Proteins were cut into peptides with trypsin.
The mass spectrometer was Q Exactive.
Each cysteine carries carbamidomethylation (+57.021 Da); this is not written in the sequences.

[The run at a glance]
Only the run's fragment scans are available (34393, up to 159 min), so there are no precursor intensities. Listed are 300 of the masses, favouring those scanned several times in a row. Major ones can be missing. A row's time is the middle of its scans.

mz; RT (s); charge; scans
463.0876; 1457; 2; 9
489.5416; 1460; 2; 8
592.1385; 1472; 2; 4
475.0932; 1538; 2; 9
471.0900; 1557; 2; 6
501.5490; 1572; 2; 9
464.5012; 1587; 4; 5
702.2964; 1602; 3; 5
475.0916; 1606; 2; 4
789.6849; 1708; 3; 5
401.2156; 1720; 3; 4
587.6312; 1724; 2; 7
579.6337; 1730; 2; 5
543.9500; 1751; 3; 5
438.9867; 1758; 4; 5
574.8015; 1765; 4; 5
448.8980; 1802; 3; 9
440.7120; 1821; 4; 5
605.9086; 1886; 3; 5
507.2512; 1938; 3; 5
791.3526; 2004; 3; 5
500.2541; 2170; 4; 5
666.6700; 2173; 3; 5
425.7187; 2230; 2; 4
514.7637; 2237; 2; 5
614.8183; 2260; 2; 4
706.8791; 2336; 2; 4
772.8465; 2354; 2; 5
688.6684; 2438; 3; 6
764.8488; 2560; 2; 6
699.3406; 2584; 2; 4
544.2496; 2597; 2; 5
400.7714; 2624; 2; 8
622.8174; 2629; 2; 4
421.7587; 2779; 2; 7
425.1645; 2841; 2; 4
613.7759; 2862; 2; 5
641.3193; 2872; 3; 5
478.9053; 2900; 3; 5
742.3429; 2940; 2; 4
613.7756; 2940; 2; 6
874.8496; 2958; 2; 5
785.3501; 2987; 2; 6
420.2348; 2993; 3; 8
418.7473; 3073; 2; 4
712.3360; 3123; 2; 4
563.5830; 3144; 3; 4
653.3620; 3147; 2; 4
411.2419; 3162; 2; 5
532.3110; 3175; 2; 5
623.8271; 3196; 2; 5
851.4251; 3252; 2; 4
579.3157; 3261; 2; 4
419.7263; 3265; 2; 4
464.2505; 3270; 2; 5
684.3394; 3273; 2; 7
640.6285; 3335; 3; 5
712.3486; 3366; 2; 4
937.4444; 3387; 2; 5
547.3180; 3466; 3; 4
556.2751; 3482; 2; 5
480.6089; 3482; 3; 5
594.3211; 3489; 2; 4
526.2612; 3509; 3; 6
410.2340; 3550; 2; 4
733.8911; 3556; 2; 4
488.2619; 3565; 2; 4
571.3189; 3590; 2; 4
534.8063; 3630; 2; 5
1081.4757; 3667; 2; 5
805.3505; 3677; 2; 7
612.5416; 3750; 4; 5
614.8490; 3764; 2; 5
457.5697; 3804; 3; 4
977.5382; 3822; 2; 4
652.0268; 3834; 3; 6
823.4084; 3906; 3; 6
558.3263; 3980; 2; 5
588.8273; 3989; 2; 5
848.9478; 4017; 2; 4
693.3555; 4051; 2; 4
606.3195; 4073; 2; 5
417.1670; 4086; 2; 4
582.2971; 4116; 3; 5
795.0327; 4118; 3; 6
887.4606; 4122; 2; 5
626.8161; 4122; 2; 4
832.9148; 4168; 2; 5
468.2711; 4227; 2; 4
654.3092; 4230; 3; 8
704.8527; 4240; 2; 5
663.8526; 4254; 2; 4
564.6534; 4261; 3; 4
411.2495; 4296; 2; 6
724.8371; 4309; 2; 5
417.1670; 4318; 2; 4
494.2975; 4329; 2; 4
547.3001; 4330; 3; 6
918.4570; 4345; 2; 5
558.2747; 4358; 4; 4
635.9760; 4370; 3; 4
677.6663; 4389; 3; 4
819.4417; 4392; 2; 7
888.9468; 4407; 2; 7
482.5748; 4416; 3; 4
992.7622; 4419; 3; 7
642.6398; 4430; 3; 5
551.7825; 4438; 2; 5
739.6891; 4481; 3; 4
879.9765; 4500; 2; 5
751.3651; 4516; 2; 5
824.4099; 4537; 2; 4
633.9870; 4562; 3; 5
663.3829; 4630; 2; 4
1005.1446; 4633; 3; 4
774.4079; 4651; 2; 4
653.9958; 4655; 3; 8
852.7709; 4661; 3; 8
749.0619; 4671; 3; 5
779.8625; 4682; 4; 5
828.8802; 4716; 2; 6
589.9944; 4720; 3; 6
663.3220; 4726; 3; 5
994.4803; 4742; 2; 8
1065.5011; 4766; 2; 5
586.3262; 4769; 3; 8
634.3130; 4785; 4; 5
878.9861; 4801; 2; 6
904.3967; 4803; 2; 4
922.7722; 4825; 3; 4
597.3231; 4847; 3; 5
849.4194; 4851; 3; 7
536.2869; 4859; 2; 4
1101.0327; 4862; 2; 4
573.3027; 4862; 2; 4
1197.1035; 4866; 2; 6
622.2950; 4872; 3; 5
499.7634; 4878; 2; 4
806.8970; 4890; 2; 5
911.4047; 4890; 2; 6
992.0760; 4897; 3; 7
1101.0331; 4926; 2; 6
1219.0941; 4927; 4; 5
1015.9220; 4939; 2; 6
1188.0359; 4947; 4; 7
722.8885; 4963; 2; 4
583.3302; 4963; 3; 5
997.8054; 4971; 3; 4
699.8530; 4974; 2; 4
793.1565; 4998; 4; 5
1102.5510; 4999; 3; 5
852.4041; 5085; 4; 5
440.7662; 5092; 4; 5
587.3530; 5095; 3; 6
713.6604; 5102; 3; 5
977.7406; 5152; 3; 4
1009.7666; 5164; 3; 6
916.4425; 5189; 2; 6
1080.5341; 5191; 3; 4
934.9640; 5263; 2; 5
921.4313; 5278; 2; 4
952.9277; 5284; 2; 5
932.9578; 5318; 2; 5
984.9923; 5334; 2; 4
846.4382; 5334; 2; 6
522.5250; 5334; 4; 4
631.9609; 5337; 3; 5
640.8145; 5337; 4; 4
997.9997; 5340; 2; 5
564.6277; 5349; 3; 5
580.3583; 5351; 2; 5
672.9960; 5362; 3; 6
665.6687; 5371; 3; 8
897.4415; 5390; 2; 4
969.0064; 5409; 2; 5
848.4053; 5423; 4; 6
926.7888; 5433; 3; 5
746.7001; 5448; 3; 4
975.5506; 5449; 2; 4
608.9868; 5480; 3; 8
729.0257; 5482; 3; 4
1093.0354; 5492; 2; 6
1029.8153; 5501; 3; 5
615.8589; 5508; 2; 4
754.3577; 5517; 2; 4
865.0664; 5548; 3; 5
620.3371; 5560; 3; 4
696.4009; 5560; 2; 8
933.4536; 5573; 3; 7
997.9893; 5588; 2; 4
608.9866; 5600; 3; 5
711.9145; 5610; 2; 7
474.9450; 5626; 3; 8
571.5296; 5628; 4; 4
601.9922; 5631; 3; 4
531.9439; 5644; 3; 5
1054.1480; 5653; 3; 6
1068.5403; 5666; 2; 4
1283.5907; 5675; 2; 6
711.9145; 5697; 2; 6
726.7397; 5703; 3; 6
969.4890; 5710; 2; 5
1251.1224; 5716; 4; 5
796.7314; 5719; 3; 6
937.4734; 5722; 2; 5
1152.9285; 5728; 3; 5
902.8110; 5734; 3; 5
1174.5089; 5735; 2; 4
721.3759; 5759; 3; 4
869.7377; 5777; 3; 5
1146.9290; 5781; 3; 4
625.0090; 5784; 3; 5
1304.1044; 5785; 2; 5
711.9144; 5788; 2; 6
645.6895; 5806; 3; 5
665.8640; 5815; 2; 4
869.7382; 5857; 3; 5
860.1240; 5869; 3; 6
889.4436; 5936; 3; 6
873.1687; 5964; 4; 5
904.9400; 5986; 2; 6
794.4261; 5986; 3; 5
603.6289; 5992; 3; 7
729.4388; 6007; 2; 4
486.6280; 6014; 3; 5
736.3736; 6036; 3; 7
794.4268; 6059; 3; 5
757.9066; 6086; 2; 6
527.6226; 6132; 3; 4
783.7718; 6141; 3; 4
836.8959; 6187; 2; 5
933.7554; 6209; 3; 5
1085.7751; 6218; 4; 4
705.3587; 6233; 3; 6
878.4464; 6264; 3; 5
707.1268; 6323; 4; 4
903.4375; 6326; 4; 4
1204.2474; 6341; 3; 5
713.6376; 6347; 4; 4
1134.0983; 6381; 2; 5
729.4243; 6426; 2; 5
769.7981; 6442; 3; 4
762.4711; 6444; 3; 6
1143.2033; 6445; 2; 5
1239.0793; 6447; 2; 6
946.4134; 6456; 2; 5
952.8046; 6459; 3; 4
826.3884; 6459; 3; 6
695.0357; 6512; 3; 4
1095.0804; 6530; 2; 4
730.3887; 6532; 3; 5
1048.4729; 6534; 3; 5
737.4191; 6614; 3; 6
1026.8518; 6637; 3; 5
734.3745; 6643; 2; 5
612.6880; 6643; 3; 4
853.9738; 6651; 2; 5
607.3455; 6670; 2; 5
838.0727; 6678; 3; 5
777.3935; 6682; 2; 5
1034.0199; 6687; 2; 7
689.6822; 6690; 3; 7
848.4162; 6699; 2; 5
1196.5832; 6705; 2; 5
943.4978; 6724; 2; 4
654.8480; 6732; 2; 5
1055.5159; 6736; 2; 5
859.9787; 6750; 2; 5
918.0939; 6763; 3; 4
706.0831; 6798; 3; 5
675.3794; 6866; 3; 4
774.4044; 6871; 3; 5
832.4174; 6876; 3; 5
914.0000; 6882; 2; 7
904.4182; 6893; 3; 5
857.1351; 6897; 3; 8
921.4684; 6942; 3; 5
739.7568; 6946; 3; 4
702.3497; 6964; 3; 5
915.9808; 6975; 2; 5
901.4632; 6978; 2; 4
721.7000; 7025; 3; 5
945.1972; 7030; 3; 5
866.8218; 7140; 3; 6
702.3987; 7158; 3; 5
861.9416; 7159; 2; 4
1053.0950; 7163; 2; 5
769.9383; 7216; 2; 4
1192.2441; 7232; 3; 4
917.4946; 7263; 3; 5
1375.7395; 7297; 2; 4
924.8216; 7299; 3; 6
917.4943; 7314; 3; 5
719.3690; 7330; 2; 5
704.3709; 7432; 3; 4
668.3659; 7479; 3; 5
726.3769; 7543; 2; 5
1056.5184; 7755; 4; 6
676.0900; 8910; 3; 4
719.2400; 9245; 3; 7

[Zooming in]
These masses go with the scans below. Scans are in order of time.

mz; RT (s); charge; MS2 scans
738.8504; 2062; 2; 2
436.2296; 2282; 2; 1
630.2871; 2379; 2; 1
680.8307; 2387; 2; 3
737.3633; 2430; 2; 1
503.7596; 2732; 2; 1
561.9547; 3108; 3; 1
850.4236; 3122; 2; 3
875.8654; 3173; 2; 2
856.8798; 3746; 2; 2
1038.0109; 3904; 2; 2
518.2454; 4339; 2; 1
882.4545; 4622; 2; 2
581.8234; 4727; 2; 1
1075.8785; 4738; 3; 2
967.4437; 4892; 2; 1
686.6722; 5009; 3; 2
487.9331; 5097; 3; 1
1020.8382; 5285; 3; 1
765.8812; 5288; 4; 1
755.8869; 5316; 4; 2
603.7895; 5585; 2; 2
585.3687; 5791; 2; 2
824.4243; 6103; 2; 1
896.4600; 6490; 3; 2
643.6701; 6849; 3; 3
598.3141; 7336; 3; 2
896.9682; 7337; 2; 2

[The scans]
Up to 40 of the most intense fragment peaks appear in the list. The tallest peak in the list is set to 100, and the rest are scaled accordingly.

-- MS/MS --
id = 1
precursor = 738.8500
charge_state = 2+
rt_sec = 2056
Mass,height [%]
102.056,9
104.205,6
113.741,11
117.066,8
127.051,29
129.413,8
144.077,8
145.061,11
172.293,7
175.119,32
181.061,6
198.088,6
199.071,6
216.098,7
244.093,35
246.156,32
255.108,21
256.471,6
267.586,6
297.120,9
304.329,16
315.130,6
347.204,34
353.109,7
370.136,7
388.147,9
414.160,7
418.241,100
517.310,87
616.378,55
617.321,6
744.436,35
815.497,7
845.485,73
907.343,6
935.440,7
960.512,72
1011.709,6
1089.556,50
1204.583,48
What each peak is: y1 +R 175.12; y2 +A 246.16; y3 +T 347.20; y4 +A 418.24; y5 +V 517.31; y6 +V 616.38; y7 +Q 744.44; y8 +T 845.49; y9 +D 960.51; y10 +E 1089.56; y11 +D 1204.58; b2 +GS 145.06; b4 +QD 388.15; b2-H2O 127.05; b3-H2O 255.11; b4-H2O 370.14; a2 117.07; int(SQ-H2O) 198.09; int(SQ) 216.10; int(QD) 244.09; immonium E 102.06
Best hit: GSQDEDTQVVATAR, high

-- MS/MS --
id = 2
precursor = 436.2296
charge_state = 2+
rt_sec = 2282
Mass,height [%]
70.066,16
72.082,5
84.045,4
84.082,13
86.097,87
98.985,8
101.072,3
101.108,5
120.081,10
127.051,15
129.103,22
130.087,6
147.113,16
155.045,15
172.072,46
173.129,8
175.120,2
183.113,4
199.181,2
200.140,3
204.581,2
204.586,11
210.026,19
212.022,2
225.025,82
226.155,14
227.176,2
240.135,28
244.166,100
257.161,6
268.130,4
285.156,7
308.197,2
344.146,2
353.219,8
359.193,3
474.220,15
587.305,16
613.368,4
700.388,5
What each peak is: y1 +K 147.11; y2 +P 244.17; y3 +D 359.19; y4 +D 474.22; y5 +L 587.31; y6 +I 700.39; b2 +GN 172.07; b3 +I 285.16; y1-H2O 129.10; y1-NH3 130.09; y2-H2O 226.16; b2-NH3 155.05; b3-NH3 268.13; a3 257.16; int(IL-CO) 199.18; int(IL) 227.18; int(LDD) 344.15; immonium P 70.07; immonium K-NH3 84.08; immonium L/I 86.10; immonium K 101.11
Best hit: GNILDDPK, high

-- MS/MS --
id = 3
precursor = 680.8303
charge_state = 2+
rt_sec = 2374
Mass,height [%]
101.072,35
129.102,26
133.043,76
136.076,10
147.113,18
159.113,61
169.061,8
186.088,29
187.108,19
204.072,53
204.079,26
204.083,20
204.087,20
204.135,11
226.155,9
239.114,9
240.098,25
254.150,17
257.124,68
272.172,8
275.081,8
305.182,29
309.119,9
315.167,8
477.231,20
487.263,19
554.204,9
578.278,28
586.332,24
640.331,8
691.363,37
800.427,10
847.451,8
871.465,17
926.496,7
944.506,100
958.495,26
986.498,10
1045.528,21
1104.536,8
What each peak is: y1 +K 147.11; y2 +G 204.14; y3 +T 305.18; y5 +GD 477.23; y6 +T 578.28; y7 +L 691.36; y9 +GV 847.45; y10 +P 944.51; y11 +C 1104.54; b2 +QG 186.09; b3 +A 257.12; y1-H2O 129.10; y2-NH3 187.11; y10-H2O 926.50; b2-NH3 169.06; b3-H2O 239.11; b3-NH3 240.10; b6-NH3 554.20; a1 101.07; int(PGV) 254.15; immonium C(cam) 133.04
Best hit: QGACPGVLTGDTGK, high

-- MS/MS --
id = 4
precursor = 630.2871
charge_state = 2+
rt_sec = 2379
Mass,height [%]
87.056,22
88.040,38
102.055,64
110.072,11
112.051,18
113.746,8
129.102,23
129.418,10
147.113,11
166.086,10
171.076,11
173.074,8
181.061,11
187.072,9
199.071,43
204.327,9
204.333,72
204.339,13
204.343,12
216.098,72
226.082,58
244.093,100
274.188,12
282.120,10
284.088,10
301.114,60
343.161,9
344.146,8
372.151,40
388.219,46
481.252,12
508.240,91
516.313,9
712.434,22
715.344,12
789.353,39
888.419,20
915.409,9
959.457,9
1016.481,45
What each peak is: y1 +F 166.09; y5 508.24; y8 +SGH 789.35; y9 +V 888.42; y10 +A 959.46; y11 +G 1016.48; b2 +NE 244.09; b3 +G 301.11; b4 +A 372.15; b2-H2O 226.08; b3-NH3 284.09; a1 87.06; a2 216.10; int(EG) 187.07; int(SGH) 282.12; int(PGST) 343.16; immonium E 102.06; immonium H 110.07
Best hit: NEGAVSGHPGSTF, high

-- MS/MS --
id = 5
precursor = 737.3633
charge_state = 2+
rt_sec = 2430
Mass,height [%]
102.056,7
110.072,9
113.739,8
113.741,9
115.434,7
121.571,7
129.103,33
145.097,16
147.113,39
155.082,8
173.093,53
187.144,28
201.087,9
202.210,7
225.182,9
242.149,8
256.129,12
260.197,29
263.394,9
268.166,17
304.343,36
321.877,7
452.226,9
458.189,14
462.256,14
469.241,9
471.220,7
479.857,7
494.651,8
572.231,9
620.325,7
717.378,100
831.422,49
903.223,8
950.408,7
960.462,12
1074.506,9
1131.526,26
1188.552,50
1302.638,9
What each peak is: y1 +K 147.11; y2 +I 260.20; y4 +SD 462.26; y6 +SA 620.33; y7 +P 717.38; y8 +N 831.42; y9 +E 960.46; y10 +N 1074.51; y11 +G 1131.53; y12 +G 1188.55; b2 +AT 173.09; y1-H2O 129.10; b2-H2O 155.08; b3-H2O 268.17; a2 145.10; int(PSA) 256.13; int(PSASD) 458.19; immonium E 102.06
Best hit: ATLGGNENPSASDIK, high

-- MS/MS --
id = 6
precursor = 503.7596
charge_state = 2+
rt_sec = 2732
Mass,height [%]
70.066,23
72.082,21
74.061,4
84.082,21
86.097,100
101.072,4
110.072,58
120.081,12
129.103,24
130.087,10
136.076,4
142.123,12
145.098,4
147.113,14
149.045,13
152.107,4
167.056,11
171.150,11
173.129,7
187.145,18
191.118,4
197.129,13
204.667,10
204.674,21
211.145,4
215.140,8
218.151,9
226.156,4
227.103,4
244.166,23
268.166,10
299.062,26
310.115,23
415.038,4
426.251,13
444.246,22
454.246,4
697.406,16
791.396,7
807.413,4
What each peak is: y1 +K 147.11; y2 +P 244.17; y6 697.41; b3 +DGH 310.12; y1-H2O 129.10; y1-NH3 130.09; y2-H2O 226.16; int(PL) 211.15; int(PLG) 268.17; int(PLGW) 454.25; immonium P 70.07; immonium K-NH3 84.08; immonium L/I 86.10; immonium H 110.07
Best hit: DGHPLGWPK, fairly high

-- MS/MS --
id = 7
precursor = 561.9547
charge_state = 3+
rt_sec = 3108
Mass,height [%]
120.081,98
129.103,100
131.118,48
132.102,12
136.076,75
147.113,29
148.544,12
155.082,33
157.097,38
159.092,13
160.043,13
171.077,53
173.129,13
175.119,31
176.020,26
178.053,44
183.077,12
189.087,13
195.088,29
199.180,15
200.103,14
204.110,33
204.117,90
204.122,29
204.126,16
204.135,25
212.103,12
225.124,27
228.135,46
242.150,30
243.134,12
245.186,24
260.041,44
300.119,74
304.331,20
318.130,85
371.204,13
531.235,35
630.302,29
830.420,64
What each peak is: y1 +K 147.11; y3 +HS 371.20; y4 +C 531.24; y5 +V 630.30; y7 +SL 830.42; b2 +LQ 242.15; y1-H2O 129.10; b2-NH3 225.12
Best hit: LQAQQDAVSLVCHSK, fairly high

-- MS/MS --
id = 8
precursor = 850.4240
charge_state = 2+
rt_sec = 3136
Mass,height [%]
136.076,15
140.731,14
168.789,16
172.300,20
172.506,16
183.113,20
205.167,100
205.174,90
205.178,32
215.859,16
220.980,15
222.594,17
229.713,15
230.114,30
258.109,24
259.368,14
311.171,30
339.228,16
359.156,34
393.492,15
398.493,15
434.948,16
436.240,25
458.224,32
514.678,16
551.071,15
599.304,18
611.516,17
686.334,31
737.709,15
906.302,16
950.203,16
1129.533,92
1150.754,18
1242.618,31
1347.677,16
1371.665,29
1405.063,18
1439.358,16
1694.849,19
What each peak is: y4 436.24; y5 +Y 599.30; y6 +S 686.33; y10 1129.53; y11 +I 1242.62; y12 +E 1371.67; b4 458.22; b2-H2O 183.11; b3-H2O 311.17; int(TQE) 359.16; immonium Y 136.08
Best hit: VTQEISN(deam)QISYSTTK, low; else VTQEISNQ(deam)ISYSTTK, very low

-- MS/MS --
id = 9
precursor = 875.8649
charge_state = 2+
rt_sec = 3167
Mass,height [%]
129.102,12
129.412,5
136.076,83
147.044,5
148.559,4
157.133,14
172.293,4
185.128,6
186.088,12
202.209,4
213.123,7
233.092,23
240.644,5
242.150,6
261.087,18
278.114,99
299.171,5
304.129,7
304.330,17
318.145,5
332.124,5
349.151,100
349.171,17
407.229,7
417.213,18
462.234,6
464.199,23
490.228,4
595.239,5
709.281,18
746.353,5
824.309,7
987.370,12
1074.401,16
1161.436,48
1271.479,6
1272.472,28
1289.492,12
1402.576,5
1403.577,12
What each peak is: y3 +SDK 349.17; y4 +D 464.20; y5 +M 595.24; y6 +N 709.28; y7 +D 824.31; y8 +Y 987.37; y9 +S 1074.40; y10 +S 1161.44; y11 +Q 1289.49; b2 +YN 278.11; b3 +A 349.15; b4 +L 462.23; y1-H2O 129.10; y11-H2O 1271.48; y11-NH3 1272.47; b2-NH3 261.09; b3-NH3 332.12; b7-H2O 746.35; int(AL-CO) 157.13; int(AL) 185.13; int(NA) 186.09; int(LQ) 242.15; int(NAL) 299.17; immonium Y 136.08
Best hit: YNALQSSYDNMDSDK, high

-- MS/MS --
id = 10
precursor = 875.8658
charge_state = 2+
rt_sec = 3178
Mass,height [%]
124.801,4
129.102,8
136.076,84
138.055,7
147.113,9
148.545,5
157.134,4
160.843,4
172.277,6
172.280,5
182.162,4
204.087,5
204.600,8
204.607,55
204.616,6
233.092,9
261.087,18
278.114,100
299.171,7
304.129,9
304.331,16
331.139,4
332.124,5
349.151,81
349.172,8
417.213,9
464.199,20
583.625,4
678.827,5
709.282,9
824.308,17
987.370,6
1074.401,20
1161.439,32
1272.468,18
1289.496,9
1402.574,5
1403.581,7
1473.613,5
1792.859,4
Same precursor as scan 9 and at about the same time. The peaks in common include scan 9's y3, y4, y6, y7, y8, y9, y10 and y11.
What each peak is: y1 +K 147.11; y3 +SD 349.17; y4 +D 464.20; y6 +NM 709.28; y7 +D 824.31; y8 +Y 987.37; y9 +S 1074.40; y10 +S 1161.44; y11 +Q 1289.50; y13 +AL 1473.61; b2 +YN 278.11; b3 +A 349.15; y1-H2O 129.10; y11-NH3 1272.47; b2-NH3 261.09; b3-H2O 331.14; b3-NH3 332.12; int(NAL) 299.17; immonium Y 136.08
Best hit: YNALQSSYDNMDSDK, high

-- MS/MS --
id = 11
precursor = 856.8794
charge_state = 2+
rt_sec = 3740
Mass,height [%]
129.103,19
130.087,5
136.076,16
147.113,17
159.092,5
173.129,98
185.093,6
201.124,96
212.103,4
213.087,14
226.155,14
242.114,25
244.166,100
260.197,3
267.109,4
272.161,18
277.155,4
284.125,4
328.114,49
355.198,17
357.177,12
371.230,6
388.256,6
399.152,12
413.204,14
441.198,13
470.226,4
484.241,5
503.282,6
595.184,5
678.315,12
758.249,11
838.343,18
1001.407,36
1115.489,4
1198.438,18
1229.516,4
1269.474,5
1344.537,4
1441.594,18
What each peak is: y1 +K 147.11; y2 +P 244.17; y6 678.32; y7 +C 838.34; y8 +Y 1001.41; y10 +DI 1229.52; y11 +D 1344.54; y12 +P 1441.59; b2 +TV 201.12; b3 +A 272.16; b5 +PD 484.24; y1-H2O 129.10; y1-NH3 130.09; y2-H2O 226.16; a2 173.13; int(PD-CO) 185.09; int(PD) 213.09; int(IY) 277.16; int(APD) 284.13; int(PDD) 328.11; int(APDD) 399.15; int(PDDI) 441.20; immonium Y 136.08
Best hit: TVAPDDIYCMTSDPK, high

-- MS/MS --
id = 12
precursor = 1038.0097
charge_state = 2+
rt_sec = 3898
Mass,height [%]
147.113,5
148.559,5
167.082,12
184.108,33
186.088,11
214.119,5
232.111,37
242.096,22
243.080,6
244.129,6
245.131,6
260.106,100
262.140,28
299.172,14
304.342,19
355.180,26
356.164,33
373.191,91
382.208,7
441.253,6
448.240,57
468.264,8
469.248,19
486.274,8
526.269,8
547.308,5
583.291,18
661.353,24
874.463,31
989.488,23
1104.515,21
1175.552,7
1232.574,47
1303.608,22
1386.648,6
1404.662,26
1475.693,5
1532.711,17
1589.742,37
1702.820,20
What each peak is: y1 +K 147.11; y2 +D 262.14; y4 +SV 448.24; y5 +V 547.31; y6 +N 661.35; y9 +GGV 874.46; y10 +D 989.49; y11 +D 1104.52; y12 +A 1175.55; y13 +G 1232.57; y14 +A 1303.61; y15 +T 1404.66; y16 +A 1475.69; y17 +G 1532.71; y18 +G 1589.74; y19 +L 1702.82; b2 +QM 260.11; b3 +L 373.19; b4 +L 486.27; y2-H2O 244.13; y15-H2O 1386.65; b2-H2O 242.10; b2-NH3 243.08; b3-H2O 355.18; b3-NH3 356.16; b4-H2O 468.26; b4-NH3 469.25; b5-NH3 526.27; b6-NH3 583.29; a2 232.11; int(GGA) 186.09; int(VN) 214.12; int(ML) 245.13; int(LGGA) 299.17
Best hit: QMLLGGATAGADDGGVNVSVDK, high

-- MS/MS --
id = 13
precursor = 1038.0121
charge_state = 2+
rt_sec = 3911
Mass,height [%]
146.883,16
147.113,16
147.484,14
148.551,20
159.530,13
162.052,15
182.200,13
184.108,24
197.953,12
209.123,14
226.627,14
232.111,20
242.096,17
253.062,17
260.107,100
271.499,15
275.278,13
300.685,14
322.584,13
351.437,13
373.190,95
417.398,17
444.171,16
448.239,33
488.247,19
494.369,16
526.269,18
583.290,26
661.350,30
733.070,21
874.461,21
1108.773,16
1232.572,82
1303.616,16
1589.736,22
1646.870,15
The same precursor as scan 12 and at about the same time. Shared peaks include scan 12's b3, y1, y4, y6, y9, y13, y14 and y18.
What each peak is: y1 +K 147.11; y4 +SVD 448.24; y6 +NV 661.35; y9 +GGV 874.46; y13 1232.57; y14 +A 1303.62; y18 1589.74; b2 +QM 260.11; b3 +L 373.19; b2-H2O 242.10; b5-NH3 526.27; b6-NH3 583.29; a2 232.11
Best hit: QMLLGGATAGADDGGVNVSVDK, fairly high

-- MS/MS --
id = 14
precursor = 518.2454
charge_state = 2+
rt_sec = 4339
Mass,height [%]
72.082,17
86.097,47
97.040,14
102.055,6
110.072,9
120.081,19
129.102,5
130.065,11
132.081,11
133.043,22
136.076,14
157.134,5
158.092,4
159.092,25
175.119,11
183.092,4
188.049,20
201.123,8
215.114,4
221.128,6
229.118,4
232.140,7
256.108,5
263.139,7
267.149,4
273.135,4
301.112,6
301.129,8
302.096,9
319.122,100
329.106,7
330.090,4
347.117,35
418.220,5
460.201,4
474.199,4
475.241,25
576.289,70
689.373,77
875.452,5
What each peak is: y1 +R 175.12; y2 +G 232.14; y3 +W 418.22; y4 +G 475.24; y5 +T 576.29; y6 +I 689.37; y7 +W 875.45; b2 +CW 347.12; b3 +I 460.20; y1-NH3 158.09; y2-NH3 215.11; b2-H2O 329.11; a1 133.04; a2 319.12; int(GWG) 301.13; immonium L/I 86.10; immonium W 159.09
Best hit: CWITGWGR, high

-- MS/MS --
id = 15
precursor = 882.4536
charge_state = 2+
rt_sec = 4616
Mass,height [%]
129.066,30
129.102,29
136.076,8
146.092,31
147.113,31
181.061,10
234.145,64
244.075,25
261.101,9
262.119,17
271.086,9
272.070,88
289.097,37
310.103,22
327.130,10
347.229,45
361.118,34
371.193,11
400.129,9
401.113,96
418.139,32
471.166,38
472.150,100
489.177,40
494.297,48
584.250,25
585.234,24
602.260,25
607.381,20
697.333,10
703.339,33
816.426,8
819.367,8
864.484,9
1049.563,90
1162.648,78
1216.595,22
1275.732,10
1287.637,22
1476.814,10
What each peak is: y1 +K 147.11; y2 +S 234.15; y3 +L 347.23; y4 +F 494.30; y5 +L 607.38; y7 +QE 864.48; y9 +GQ 1049.56; y10 +L 1162.65; y11 +I 1275.73; b2 +QC 289.10; b3 +E 418.14; b4 +A 489.18; b5 +I 602.26; y1-H2O 129.10; b2-H2O 271.09; b2-NH3 272.07; b3-H2O 400.13; b3-NH3 401.11; b4-H2O 471.17; b4-NH3 472.15; b5-H2O 584.25; b5-NH3 585.23; b6-H2O 697.33; a2 261.10; int(CEA) 361.12; int(QEL) 371.19
Best hit: QCEAILGQQELFLSK, high

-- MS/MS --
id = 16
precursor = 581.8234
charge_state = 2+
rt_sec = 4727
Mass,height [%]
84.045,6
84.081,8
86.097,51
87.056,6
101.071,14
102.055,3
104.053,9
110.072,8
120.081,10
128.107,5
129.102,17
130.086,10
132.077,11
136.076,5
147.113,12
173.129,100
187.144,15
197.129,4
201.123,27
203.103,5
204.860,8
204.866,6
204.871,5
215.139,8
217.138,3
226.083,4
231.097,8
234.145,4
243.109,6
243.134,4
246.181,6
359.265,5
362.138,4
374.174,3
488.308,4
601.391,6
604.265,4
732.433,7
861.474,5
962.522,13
What each peak is: y1 +K 147.11; y2 +V 246.18; y3 +L 359.27; y4 +E 488.31; y5 +L 601.39; y6 +M 732.43; y7 +E 861.47; y8 +T 962.52; b2 +TV 201.12; y1-H2O 129.10; y1-NH3 130.09; a2 173.13; int(TE-CO) 203.10; int(LE-CO) 215.14; int(TE) 231.10; int(LE) 243.13; int(TEM) 362.14; int(EML) 374.17; immonium E-H2O 84.05; immonium K-NH3 84.08; immonium L/I 86.10; immonium E 102.06; immonium M 104.05
Best hit: TVTEMLELVK, high

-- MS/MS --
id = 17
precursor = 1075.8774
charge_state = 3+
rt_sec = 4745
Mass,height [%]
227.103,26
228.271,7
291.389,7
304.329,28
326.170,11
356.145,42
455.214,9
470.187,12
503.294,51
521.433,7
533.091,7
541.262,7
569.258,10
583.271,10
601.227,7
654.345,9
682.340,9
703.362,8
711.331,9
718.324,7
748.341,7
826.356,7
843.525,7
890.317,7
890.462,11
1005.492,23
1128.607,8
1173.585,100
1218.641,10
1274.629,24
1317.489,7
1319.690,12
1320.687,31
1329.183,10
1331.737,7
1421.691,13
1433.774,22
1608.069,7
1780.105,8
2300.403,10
What each peak is: y4 503.29; y9 1005.49; y11 +PA 1173.59; y12 +T 1274.63; y13 +F 1421.69; y24²⁺ 1329.18; b3 +VPE 326.17; b4 +Q(deam) 455.21; b5 +N 569.26; b6 +L 682.34; a5 541.26; a6 654.35; int(PE) 227.10; int(PEQ(deam)) 356.15; int(PEQ(deam)N) 470.19; int(PEQ(deam)NL) 583.27; int(PEQ(deam)NLQ) 711.33
Best hit: VPEQ(deam)NLQDIASRPQNIFTPASSVNDLSQR, medium; else VPEQN(deam)LQDIASRPQNIFTPASSVNDLSQR, very low

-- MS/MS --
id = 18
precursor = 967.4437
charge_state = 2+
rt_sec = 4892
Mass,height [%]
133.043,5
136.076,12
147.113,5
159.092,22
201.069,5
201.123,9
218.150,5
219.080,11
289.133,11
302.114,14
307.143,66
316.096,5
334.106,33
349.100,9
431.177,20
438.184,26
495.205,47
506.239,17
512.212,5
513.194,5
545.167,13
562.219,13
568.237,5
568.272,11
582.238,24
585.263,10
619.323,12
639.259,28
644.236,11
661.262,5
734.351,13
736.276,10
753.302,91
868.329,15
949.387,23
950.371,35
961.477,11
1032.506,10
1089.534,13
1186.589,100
What each peak is: y1 +K 147.11; y2 +A 218.15; y5 +CGA 506.24; y6 +I 619.32; y7 +D 734.35; y9 +VQ 961.48; y10 +A 1032.51; y11 +G 1089.53; y12 +P 1186.59; b2 +MS 219.08; b3 +D 334.11; b5 +LD 562.22; y2-NH3 201.12; b2-H2O 201.07; b3-H2O 316.10; int(SDLD) 431.18; int(PGAVQD) 568.27; immonium C(cam) 133.04; immonium W 159.09
Best hit: MSDLDWPGAVQDICGAAK, high

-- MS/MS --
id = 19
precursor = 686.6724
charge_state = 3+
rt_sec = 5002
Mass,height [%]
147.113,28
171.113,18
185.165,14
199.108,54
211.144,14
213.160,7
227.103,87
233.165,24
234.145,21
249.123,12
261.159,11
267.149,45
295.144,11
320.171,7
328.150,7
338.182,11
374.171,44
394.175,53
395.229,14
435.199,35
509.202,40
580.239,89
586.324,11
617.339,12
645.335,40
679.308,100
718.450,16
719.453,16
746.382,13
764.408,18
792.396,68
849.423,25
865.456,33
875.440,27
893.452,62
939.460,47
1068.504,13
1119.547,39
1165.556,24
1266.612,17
What each peak is: y1 +K 147.11; y2 +S 234.15; y3 +C 394.18; y4 +D 509.20; y5 +A 580.24; y6 +V 679.31; y8 +FI 939.46; y9 +E 1068.50; y10 +P 1165.56; b2 +YR 320.17; b3 +D 435.20; b5 +PL 645.34; b6 +F 792.40; b7 +T 893.45; b9 +PE 1119.55; b10 +F 1266.61; b7-H2O 875.44; a5 617.34; a6 764.41; a7 865.46; int(VA) 171.11; int(IV-CO) 185.17; int(TP) 199.11; int(PL) 211.14; int(IV) 213.16; int(PE) 227.10; int(LF-CO) 233.17; int(FT) 249.12; int(LF) 261.16; int(TPE) 328.15; int(PEF) 374.17; int(PEFIV) 586.32
Best hit: YRDPLFTPEFIVADCSK, high

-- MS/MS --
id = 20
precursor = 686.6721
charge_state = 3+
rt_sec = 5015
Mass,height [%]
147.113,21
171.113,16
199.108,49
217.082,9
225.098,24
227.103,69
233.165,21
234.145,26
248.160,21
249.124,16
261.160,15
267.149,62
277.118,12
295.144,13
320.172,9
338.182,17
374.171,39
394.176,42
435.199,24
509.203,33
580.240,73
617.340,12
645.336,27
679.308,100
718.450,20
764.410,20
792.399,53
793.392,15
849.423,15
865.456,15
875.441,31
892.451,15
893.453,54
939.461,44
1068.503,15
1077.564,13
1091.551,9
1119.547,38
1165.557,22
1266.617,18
The same precursor as scan 19 and at about the same time. The peaks in common include scan 19's y2, y3, y4, y5, y6, y8, y9 and y10.
What each peak is: y1 +K 147.11; y2 +S 234.15; y3 +C 394.18; y4 +D 509.20; y5 +A 580.24; y6 +V 679.31; y8 +FI 939.46; y9 +E 1068.50; y10 +P 1165.56; b2 +YR 320.17; b3 +D 435.20; b5 +PL 645.34; b6 +F 792.40; b7 +T 893.45; b9 +PE 1119.55; b10 +F 1266.62; b7-H2O 875.44; a5 617.34; a6 764.41; a7 865.46; a9 1091.55; int(VA) 171.11; int(TP) 199.11; int(PE) 227.10; int(LF-CO) 233.17; int(FT) 249.12; int(LF) 261.16; int(EF) 277.12; int(PEF) 374.17
Best hit: YRDPLFTPEFIVADCSK, high

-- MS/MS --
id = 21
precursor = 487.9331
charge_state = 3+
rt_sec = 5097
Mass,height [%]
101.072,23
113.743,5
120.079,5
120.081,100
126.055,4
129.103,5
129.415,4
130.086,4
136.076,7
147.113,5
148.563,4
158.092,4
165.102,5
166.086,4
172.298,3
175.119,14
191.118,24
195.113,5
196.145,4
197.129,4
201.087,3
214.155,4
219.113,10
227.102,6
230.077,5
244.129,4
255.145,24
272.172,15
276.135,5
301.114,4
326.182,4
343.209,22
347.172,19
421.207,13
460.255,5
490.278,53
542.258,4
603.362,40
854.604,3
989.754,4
What each peak is: y1 +R 175.12; y2 +P 272.17; y3 +A 343.21; y4 +F 490.28; y5 +L 603.36; b2 +AF 219.11; b3 +Q 347.17; b4 +I 460.26; y1-NH3 158.09; y2-NH3 255.15; y3-NH3 326.18; a2 191.12; int(ND) 230.08; int(FQ) 276.14; int(AND) 301.11; immonium Q 101.07; immonium F 120.08
Best hit: AFQIANDVLFAPR, high

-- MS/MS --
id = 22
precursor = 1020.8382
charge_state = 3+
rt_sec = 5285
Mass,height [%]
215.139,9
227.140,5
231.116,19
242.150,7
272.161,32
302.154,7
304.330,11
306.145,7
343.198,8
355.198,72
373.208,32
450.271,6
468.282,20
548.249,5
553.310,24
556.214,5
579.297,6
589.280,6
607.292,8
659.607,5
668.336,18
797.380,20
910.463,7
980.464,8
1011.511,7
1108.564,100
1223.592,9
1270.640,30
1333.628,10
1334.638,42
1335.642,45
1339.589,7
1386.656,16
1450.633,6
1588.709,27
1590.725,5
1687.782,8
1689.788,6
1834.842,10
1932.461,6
What each peak is: y4 553.31; y5 +D 668.34; y6 +E 797.38; y7 +I 910.46; y8 +T 1011.51; y9 +P 1108.56; y10 +D 1223.59; y11 +Y 1386.66; y13 +SD 1588.71; y14 +V 1687.78; y15 +F 1834.84; b3 +SAL 272.16; b4 +T 373.21; y22-H2O²⁺ 1335.64; b4-H2O 355.20; b5-H2O 468.28; int(LT) 215.14; int(IQ) 242.15; int(TIQ) 343.20
Best hit: SALTIQFIQSHFVSDYDPTIEDSYRK, high

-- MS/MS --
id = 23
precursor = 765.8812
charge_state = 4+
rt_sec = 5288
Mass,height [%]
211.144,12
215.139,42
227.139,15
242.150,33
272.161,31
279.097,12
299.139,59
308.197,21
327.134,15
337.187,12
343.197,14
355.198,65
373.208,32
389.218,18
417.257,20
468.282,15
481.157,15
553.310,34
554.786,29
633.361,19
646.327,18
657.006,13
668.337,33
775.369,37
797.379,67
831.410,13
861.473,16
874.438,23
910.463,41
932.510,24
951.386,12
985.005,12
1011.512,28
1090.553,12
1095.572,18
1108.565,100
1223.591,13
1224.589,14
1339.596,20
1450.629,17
The same neutral mass as scan 22, in a different charge state and at about the same time. Shared peaks include that scan's b4, y4, y5, y6, y7, y8, y9 and y10.
What each peak is: y4 553.31; y5 +D 668.34; y6 +E 797.38; y7 +I 910.46; y8 +T 1011.51; y9 +P 1108.57; y9²⁺ 554.79; y10 +D 1223.59; b3 +SAL 272.16; b4 +T 373.21; y9-H2O 1090.55; b4-H2O 355.20; b5-H2O 468.28; int(LT) 215.14; int(IQ) 242.15; int(DY) 279.10; int(TIQ) 343.20; int(IQF) 389.22; int(SDYD) 481.16; y10 iso1 1224.59
Best hit: SALTIQFIQSHFVSDYDPTIEDSYRK, fairly high

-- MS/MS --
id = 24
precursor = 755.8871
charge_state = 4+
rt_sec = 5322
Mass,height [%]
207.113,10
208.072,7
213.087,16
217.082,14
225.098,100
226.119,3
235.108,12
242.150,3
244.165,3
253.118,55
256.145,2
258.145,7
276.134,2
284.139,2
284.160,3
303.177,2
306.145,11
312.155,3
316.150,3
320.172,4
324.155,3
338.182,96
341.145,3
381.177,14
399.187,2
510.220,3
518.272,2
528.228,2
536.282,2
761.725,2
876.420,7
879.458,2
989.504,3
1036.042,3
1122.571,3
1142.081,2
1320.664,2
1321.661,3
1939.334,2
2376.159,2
What each peak is: y2 +SF 253.12; y3 +A 324.16; b2 +SH 225.10; b3 +L 338.18; b5 +PT 536.28; b8 +PQD 876.42; b9 +L 989.50; b18²⁺ 1036.04; b20²⁺ +PD 1142.08; b20³⁺ 761.73; y2-H2O 235.11; y3-H2O 306.15; b3-H2O 320.17; b5-H2O 518.27; int(PD) 213.09; int(ES) 217.08; int(PQ) 226.12; int(KE) 258.15; int(PDV) 312.16; int(VSE) 316.15; int(PQD) 341.15; int(PDVS) 399.19; int(PDVSE) 528.23
Best hit: SHLPTPQDLKEELRPESLPDVSEVASF, fairly high

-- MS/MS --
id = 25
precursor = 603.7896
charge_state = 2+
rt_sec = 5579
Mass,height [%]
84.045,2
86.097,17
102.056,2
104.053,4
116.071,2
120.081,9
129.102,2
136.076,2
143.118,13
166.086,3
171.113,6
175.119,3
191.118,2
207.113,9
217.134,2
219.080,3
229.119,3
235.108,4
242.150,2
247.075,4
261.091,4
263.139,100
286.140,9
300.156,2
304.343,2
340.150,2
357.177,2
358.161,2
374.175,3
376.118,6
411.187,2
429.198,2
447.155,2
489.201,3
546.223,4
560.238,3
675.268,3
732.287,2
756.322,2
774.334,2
What each peak is: y1 +F 166.09; y2 +P 263.14; b2 +AV 171.11; b3 +D 286.14; b5 +ME 546.22; b7 +LD 774.33; b7-H2O 756.32; a2 143.12; int(DM-CO) 219.08; int(LD) 229.12; int(DM) 247.08; int(ME) 261.09; int(LDA) 300.16; int(ELD-H2O) 340.15; int(ELD) 358.16; int(MEL) 374.18; int(DME) 376.12; int(ELDA) 429.20; int(DMEL) 489.20; immonium E-H2O 84.05; immonium L/I 86.10; immonium E 102.06; immonium M 104.05; immonium F 120.08
Best hit: AVDMELDAVPF, high

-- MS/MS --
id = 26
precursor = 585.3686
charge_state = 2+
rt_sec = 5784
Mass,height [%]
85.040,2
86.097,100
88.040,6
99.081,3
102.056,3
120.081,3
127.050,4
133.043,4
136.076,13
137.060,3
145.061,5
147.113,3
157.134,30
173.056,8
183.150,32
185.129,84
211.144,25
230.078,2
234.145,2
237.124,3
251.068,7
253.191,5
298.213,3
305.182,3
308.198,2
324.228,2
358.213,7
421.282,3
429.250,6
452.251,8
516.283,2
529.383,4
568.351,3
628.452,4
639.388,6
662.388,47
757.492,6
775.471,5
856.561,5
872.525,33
What each peak is: y1 +K 147.11; y2 +S 234.15; y3 +A 305.18; y4 +F 452.25; y6 +PL 662.39; y7 +L 775.47; y8 +P 872.53; b2 +IA 185.13; b3 +L 298.21; a2 157.13; int(LP-CO) 183.15; int(LP) 211.14; int(PLP) 308.20; int(LPL) 324.23; int(PLF) 358.21; int(LPLP) 421.28; int(PLFA) 429.25; int(PLFAS) 516.28; int(PLPLF) 568.35; int(PLPLFA) 639.39; immonium L/I 86.10; immonium F 120.08
Best hit: IALPLPLFASK, high

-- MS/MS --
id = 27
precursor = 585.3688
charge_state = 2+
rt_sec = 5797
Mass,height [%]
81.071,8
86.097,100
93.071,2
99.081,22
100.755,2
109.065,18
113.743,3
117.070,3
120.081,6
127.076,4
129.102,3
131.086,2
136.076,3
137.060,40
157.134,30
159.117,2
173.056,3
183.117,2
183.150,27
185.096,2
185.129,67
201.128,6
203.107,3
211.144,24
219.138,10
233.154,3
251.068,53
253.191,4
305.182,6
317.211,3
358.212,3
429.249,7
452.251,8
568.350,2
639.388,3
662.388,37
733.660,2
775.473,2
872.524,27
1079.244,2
Same precursor as scan 26 and at about the same time. Recurring here: that scan's b2, y3, y4, y6, y7 and y8.
What each peak is: y3 +ASK 305.18; y4 +F 452.25; y6 +PL 662.39; y7 +L 775.47; y8 +P 872.52; b2 +IA 185.13; y1-H2O 129.10; a2 157.13; int(LP-CO) 183.15; int(LP) 211.14; int(PLF) 358.21; int(PLFA) 429.25; int(PLPLF) 568.35; int(PLPLFA) 639.39; immonium L/I 86.10; immonium F 120.08
Best hit: IALPLPLFASK, high

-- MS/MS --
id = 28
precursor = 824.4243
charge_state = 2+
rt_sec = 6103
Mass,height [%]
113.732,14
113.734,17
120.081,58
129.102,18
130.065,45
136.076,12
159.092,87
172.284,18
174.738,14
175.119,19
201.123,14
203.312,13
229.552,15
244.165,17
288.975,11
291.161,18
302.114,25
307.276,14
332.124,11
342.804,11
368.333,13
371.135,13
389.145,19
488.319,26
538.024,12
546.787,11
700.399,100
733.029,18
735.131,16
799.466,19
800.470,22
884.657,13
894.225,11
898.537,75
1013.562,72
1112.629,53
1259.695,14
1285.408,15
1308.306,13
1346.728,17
What each peak is: y1 +R 175.12; y4 +LIS 488.32; y6 +PD 700.40; y7 +V 799.47; y8 +V 898.54; y9 +D 1013.56; y10 +V 1112.63; y11 +F 1259.70; y12 +S 1346.73; b2 +WD 302.11; b3 +S 389.15; b3-H2O 371.14; int(IS) 201.12; immonium F 120.08; immonium W 159.09
Best hit: WDSFVDVVPDLISR, high

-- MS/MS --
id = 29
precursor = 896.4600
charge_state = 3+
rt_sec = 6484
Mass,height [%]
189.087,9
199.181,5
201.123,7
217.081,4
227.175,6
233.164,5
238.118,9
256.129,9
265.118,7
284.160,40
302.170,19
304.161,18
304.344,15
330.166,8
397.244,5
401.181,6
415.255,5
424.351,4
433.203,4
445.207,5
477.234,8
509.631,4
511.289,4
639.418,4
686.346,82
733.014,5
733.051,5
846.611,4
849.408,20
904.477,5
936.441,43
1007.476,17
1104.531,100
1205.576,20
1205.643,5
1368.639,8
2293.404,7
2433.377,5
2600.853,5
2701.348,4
What each peak is: y2 +ER 304.16; y3 +E 433.20; y6 +PGV 686.35; y7 +Y 849.41; y8 +S 936.44; y9 +A 1007.48; y10 +P 1104.53; y11 +T 1205.58; y12 +Y 1368.64; b2 +ST 189.09; b3 +L 302.17; b4 +L 415.26; b11 1205.64; b3-H2O 284.16; b4-H2O 397.24; b5-H2O 511.29; int(LL-CO) 199.18; int(SL) 201.12; int(TD) 217.08; int(LL) 227.18; int(PAS-H2O) 238.12; int(PAS) 256.13; int(YT) 265.12; int(LTD) 330.17; int(FLTD) 477.23
Best hit: STLLNSLFLTDIYTPASYPGVEER as its M+1 isotope, high

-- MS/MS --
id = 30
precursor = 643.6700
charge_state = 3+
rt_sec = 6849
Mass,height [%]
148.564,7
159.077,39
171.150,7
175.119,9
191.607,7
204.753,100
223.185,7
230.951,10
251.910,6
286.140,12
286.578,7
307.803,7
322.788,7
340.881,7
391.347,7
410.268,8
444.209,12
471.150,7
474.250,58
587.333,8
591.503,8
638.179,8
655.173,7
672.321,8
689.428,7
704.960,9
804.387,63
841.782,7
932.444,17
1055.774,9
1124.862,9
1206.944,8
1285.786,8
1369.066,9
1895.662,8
What each peak is: y1 +R 175.12; y4 +PMA 474.25; y5 +L 587.33; y7 +CG 804.39; y8 +Q 932.44; b2 +SA 159.08; b5 +VDA 444.21; int(AVD) 286.14
Best hit: SAVDAVVEILQCGLPMAR, fairly high

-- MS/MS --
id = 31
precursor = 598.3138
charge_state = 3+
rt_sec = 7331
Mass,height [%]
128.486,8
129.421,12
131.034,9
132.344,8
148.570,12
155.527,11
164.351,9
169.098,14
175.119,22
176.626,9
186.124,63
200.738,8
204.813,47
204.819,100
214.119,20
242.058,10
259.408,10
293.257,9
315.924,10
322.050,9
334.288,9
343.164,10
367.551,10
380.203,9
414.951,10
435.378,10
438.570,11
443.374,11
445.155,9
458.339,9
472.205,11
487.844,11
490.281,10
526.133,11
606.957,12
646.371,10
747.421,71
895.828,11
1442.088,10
What each peak is: y1 +R 175.12; y5 646.37; y6 +T 747.42; b2 +NV 214.12; b3 +E 343.16; b4 +E 472.21; a2 186.12
Best hit: NVEEVFNTITQMVLR, fairly high

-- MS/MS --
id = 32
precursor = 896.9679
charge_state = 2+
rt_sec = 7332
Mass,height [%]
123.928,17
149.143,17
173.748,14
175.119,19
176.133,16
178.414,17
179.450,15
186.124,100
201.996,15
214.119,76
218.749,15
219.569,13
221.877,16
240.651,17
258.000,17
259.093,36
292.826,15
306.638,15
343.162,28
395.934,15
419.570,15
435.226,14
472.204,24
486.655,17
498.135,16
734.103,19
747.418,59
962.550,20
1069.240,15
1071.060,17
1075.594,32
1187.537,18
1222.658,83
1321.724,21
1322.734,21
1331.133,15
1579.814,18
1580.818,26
The same neutral mass as scan 31, at another charge and at about the same time. Shared peaks include that scan's b2, b3, b4, y1 and y6.
What each peak is: y1 +R 175.12; y6 747.42; y9 +NTI 1075.59; y10 +F 1222.66; y11 +V 1321.72; y13 +EE 1579.81; b2 +NV 214.12; b3 +E 343.16; b4 +E 472.20; a2 186.12; int(EE) 259.09; y11 iso1 1322.73; y13 iso1 1580.82
Best hit: NVEEVFNTITQMVLR, high

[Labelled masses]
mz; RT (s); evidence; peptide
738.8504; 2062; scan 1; GSQDEDTQVVATAR
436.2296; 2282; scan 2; GNILDDPK
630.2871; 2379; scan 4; NEGAVSGHPGSTF
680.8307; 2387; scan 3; QGACPGVLTGDTGK
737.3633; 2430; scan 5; ATLGGNENPSASDIK
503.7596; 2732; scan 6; DGHPLGWPK
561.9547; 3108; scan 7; LQAQQDAVSLVCHSK
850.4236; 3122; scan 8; VTQEISN(deam)QISYSTTK (site uncertain)
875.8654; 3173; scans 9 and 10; YNALQSSYDNMDSDK
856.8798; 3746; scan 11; TVAPDDIYCMTSDPK
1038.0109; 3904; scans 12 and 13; QMLLGGATAGADDGGVNVSVDK
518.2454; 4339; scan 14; CWITGWGR
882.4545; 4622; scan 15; QCEAILGQQELFLSK
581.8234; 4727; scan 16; TVTEMLELVK
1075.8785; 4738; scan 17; VPEQ(deam)NLQDIASRPQNIFTPASSVNDLSQR (site uncertain)
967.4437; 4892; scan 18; MSDLDWPGAVQDICGAAK
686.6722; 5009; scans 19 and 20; YRDPLFTPEFIVADCSK
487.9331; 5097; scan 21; AFQIANDVLFAPR
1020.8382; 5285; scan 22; SALTIQFIQSHFVSDYDPTIEDSYRK
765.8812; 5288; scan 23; SALTIQFIQSHFVSDYDPTIEDSYRK
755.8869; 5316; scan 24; SHLPTPQDLKEELRPESLPDVSEVASF
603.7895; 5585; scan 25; AVDMELDAVPF
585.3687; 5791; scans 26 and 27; IALPLPLFASK
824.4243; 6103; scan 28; WDSFVDVVPDLISR
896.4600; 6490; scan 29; STLLNSLFLTDIYTPASYPGVEER as its M+1 isotope
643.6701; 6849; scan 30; SAVDAVVEILQCGLPMAR
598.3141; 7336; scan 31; NVEEVFNTITQMVLR
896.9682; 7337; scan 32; NVEEVFNTITQMVLR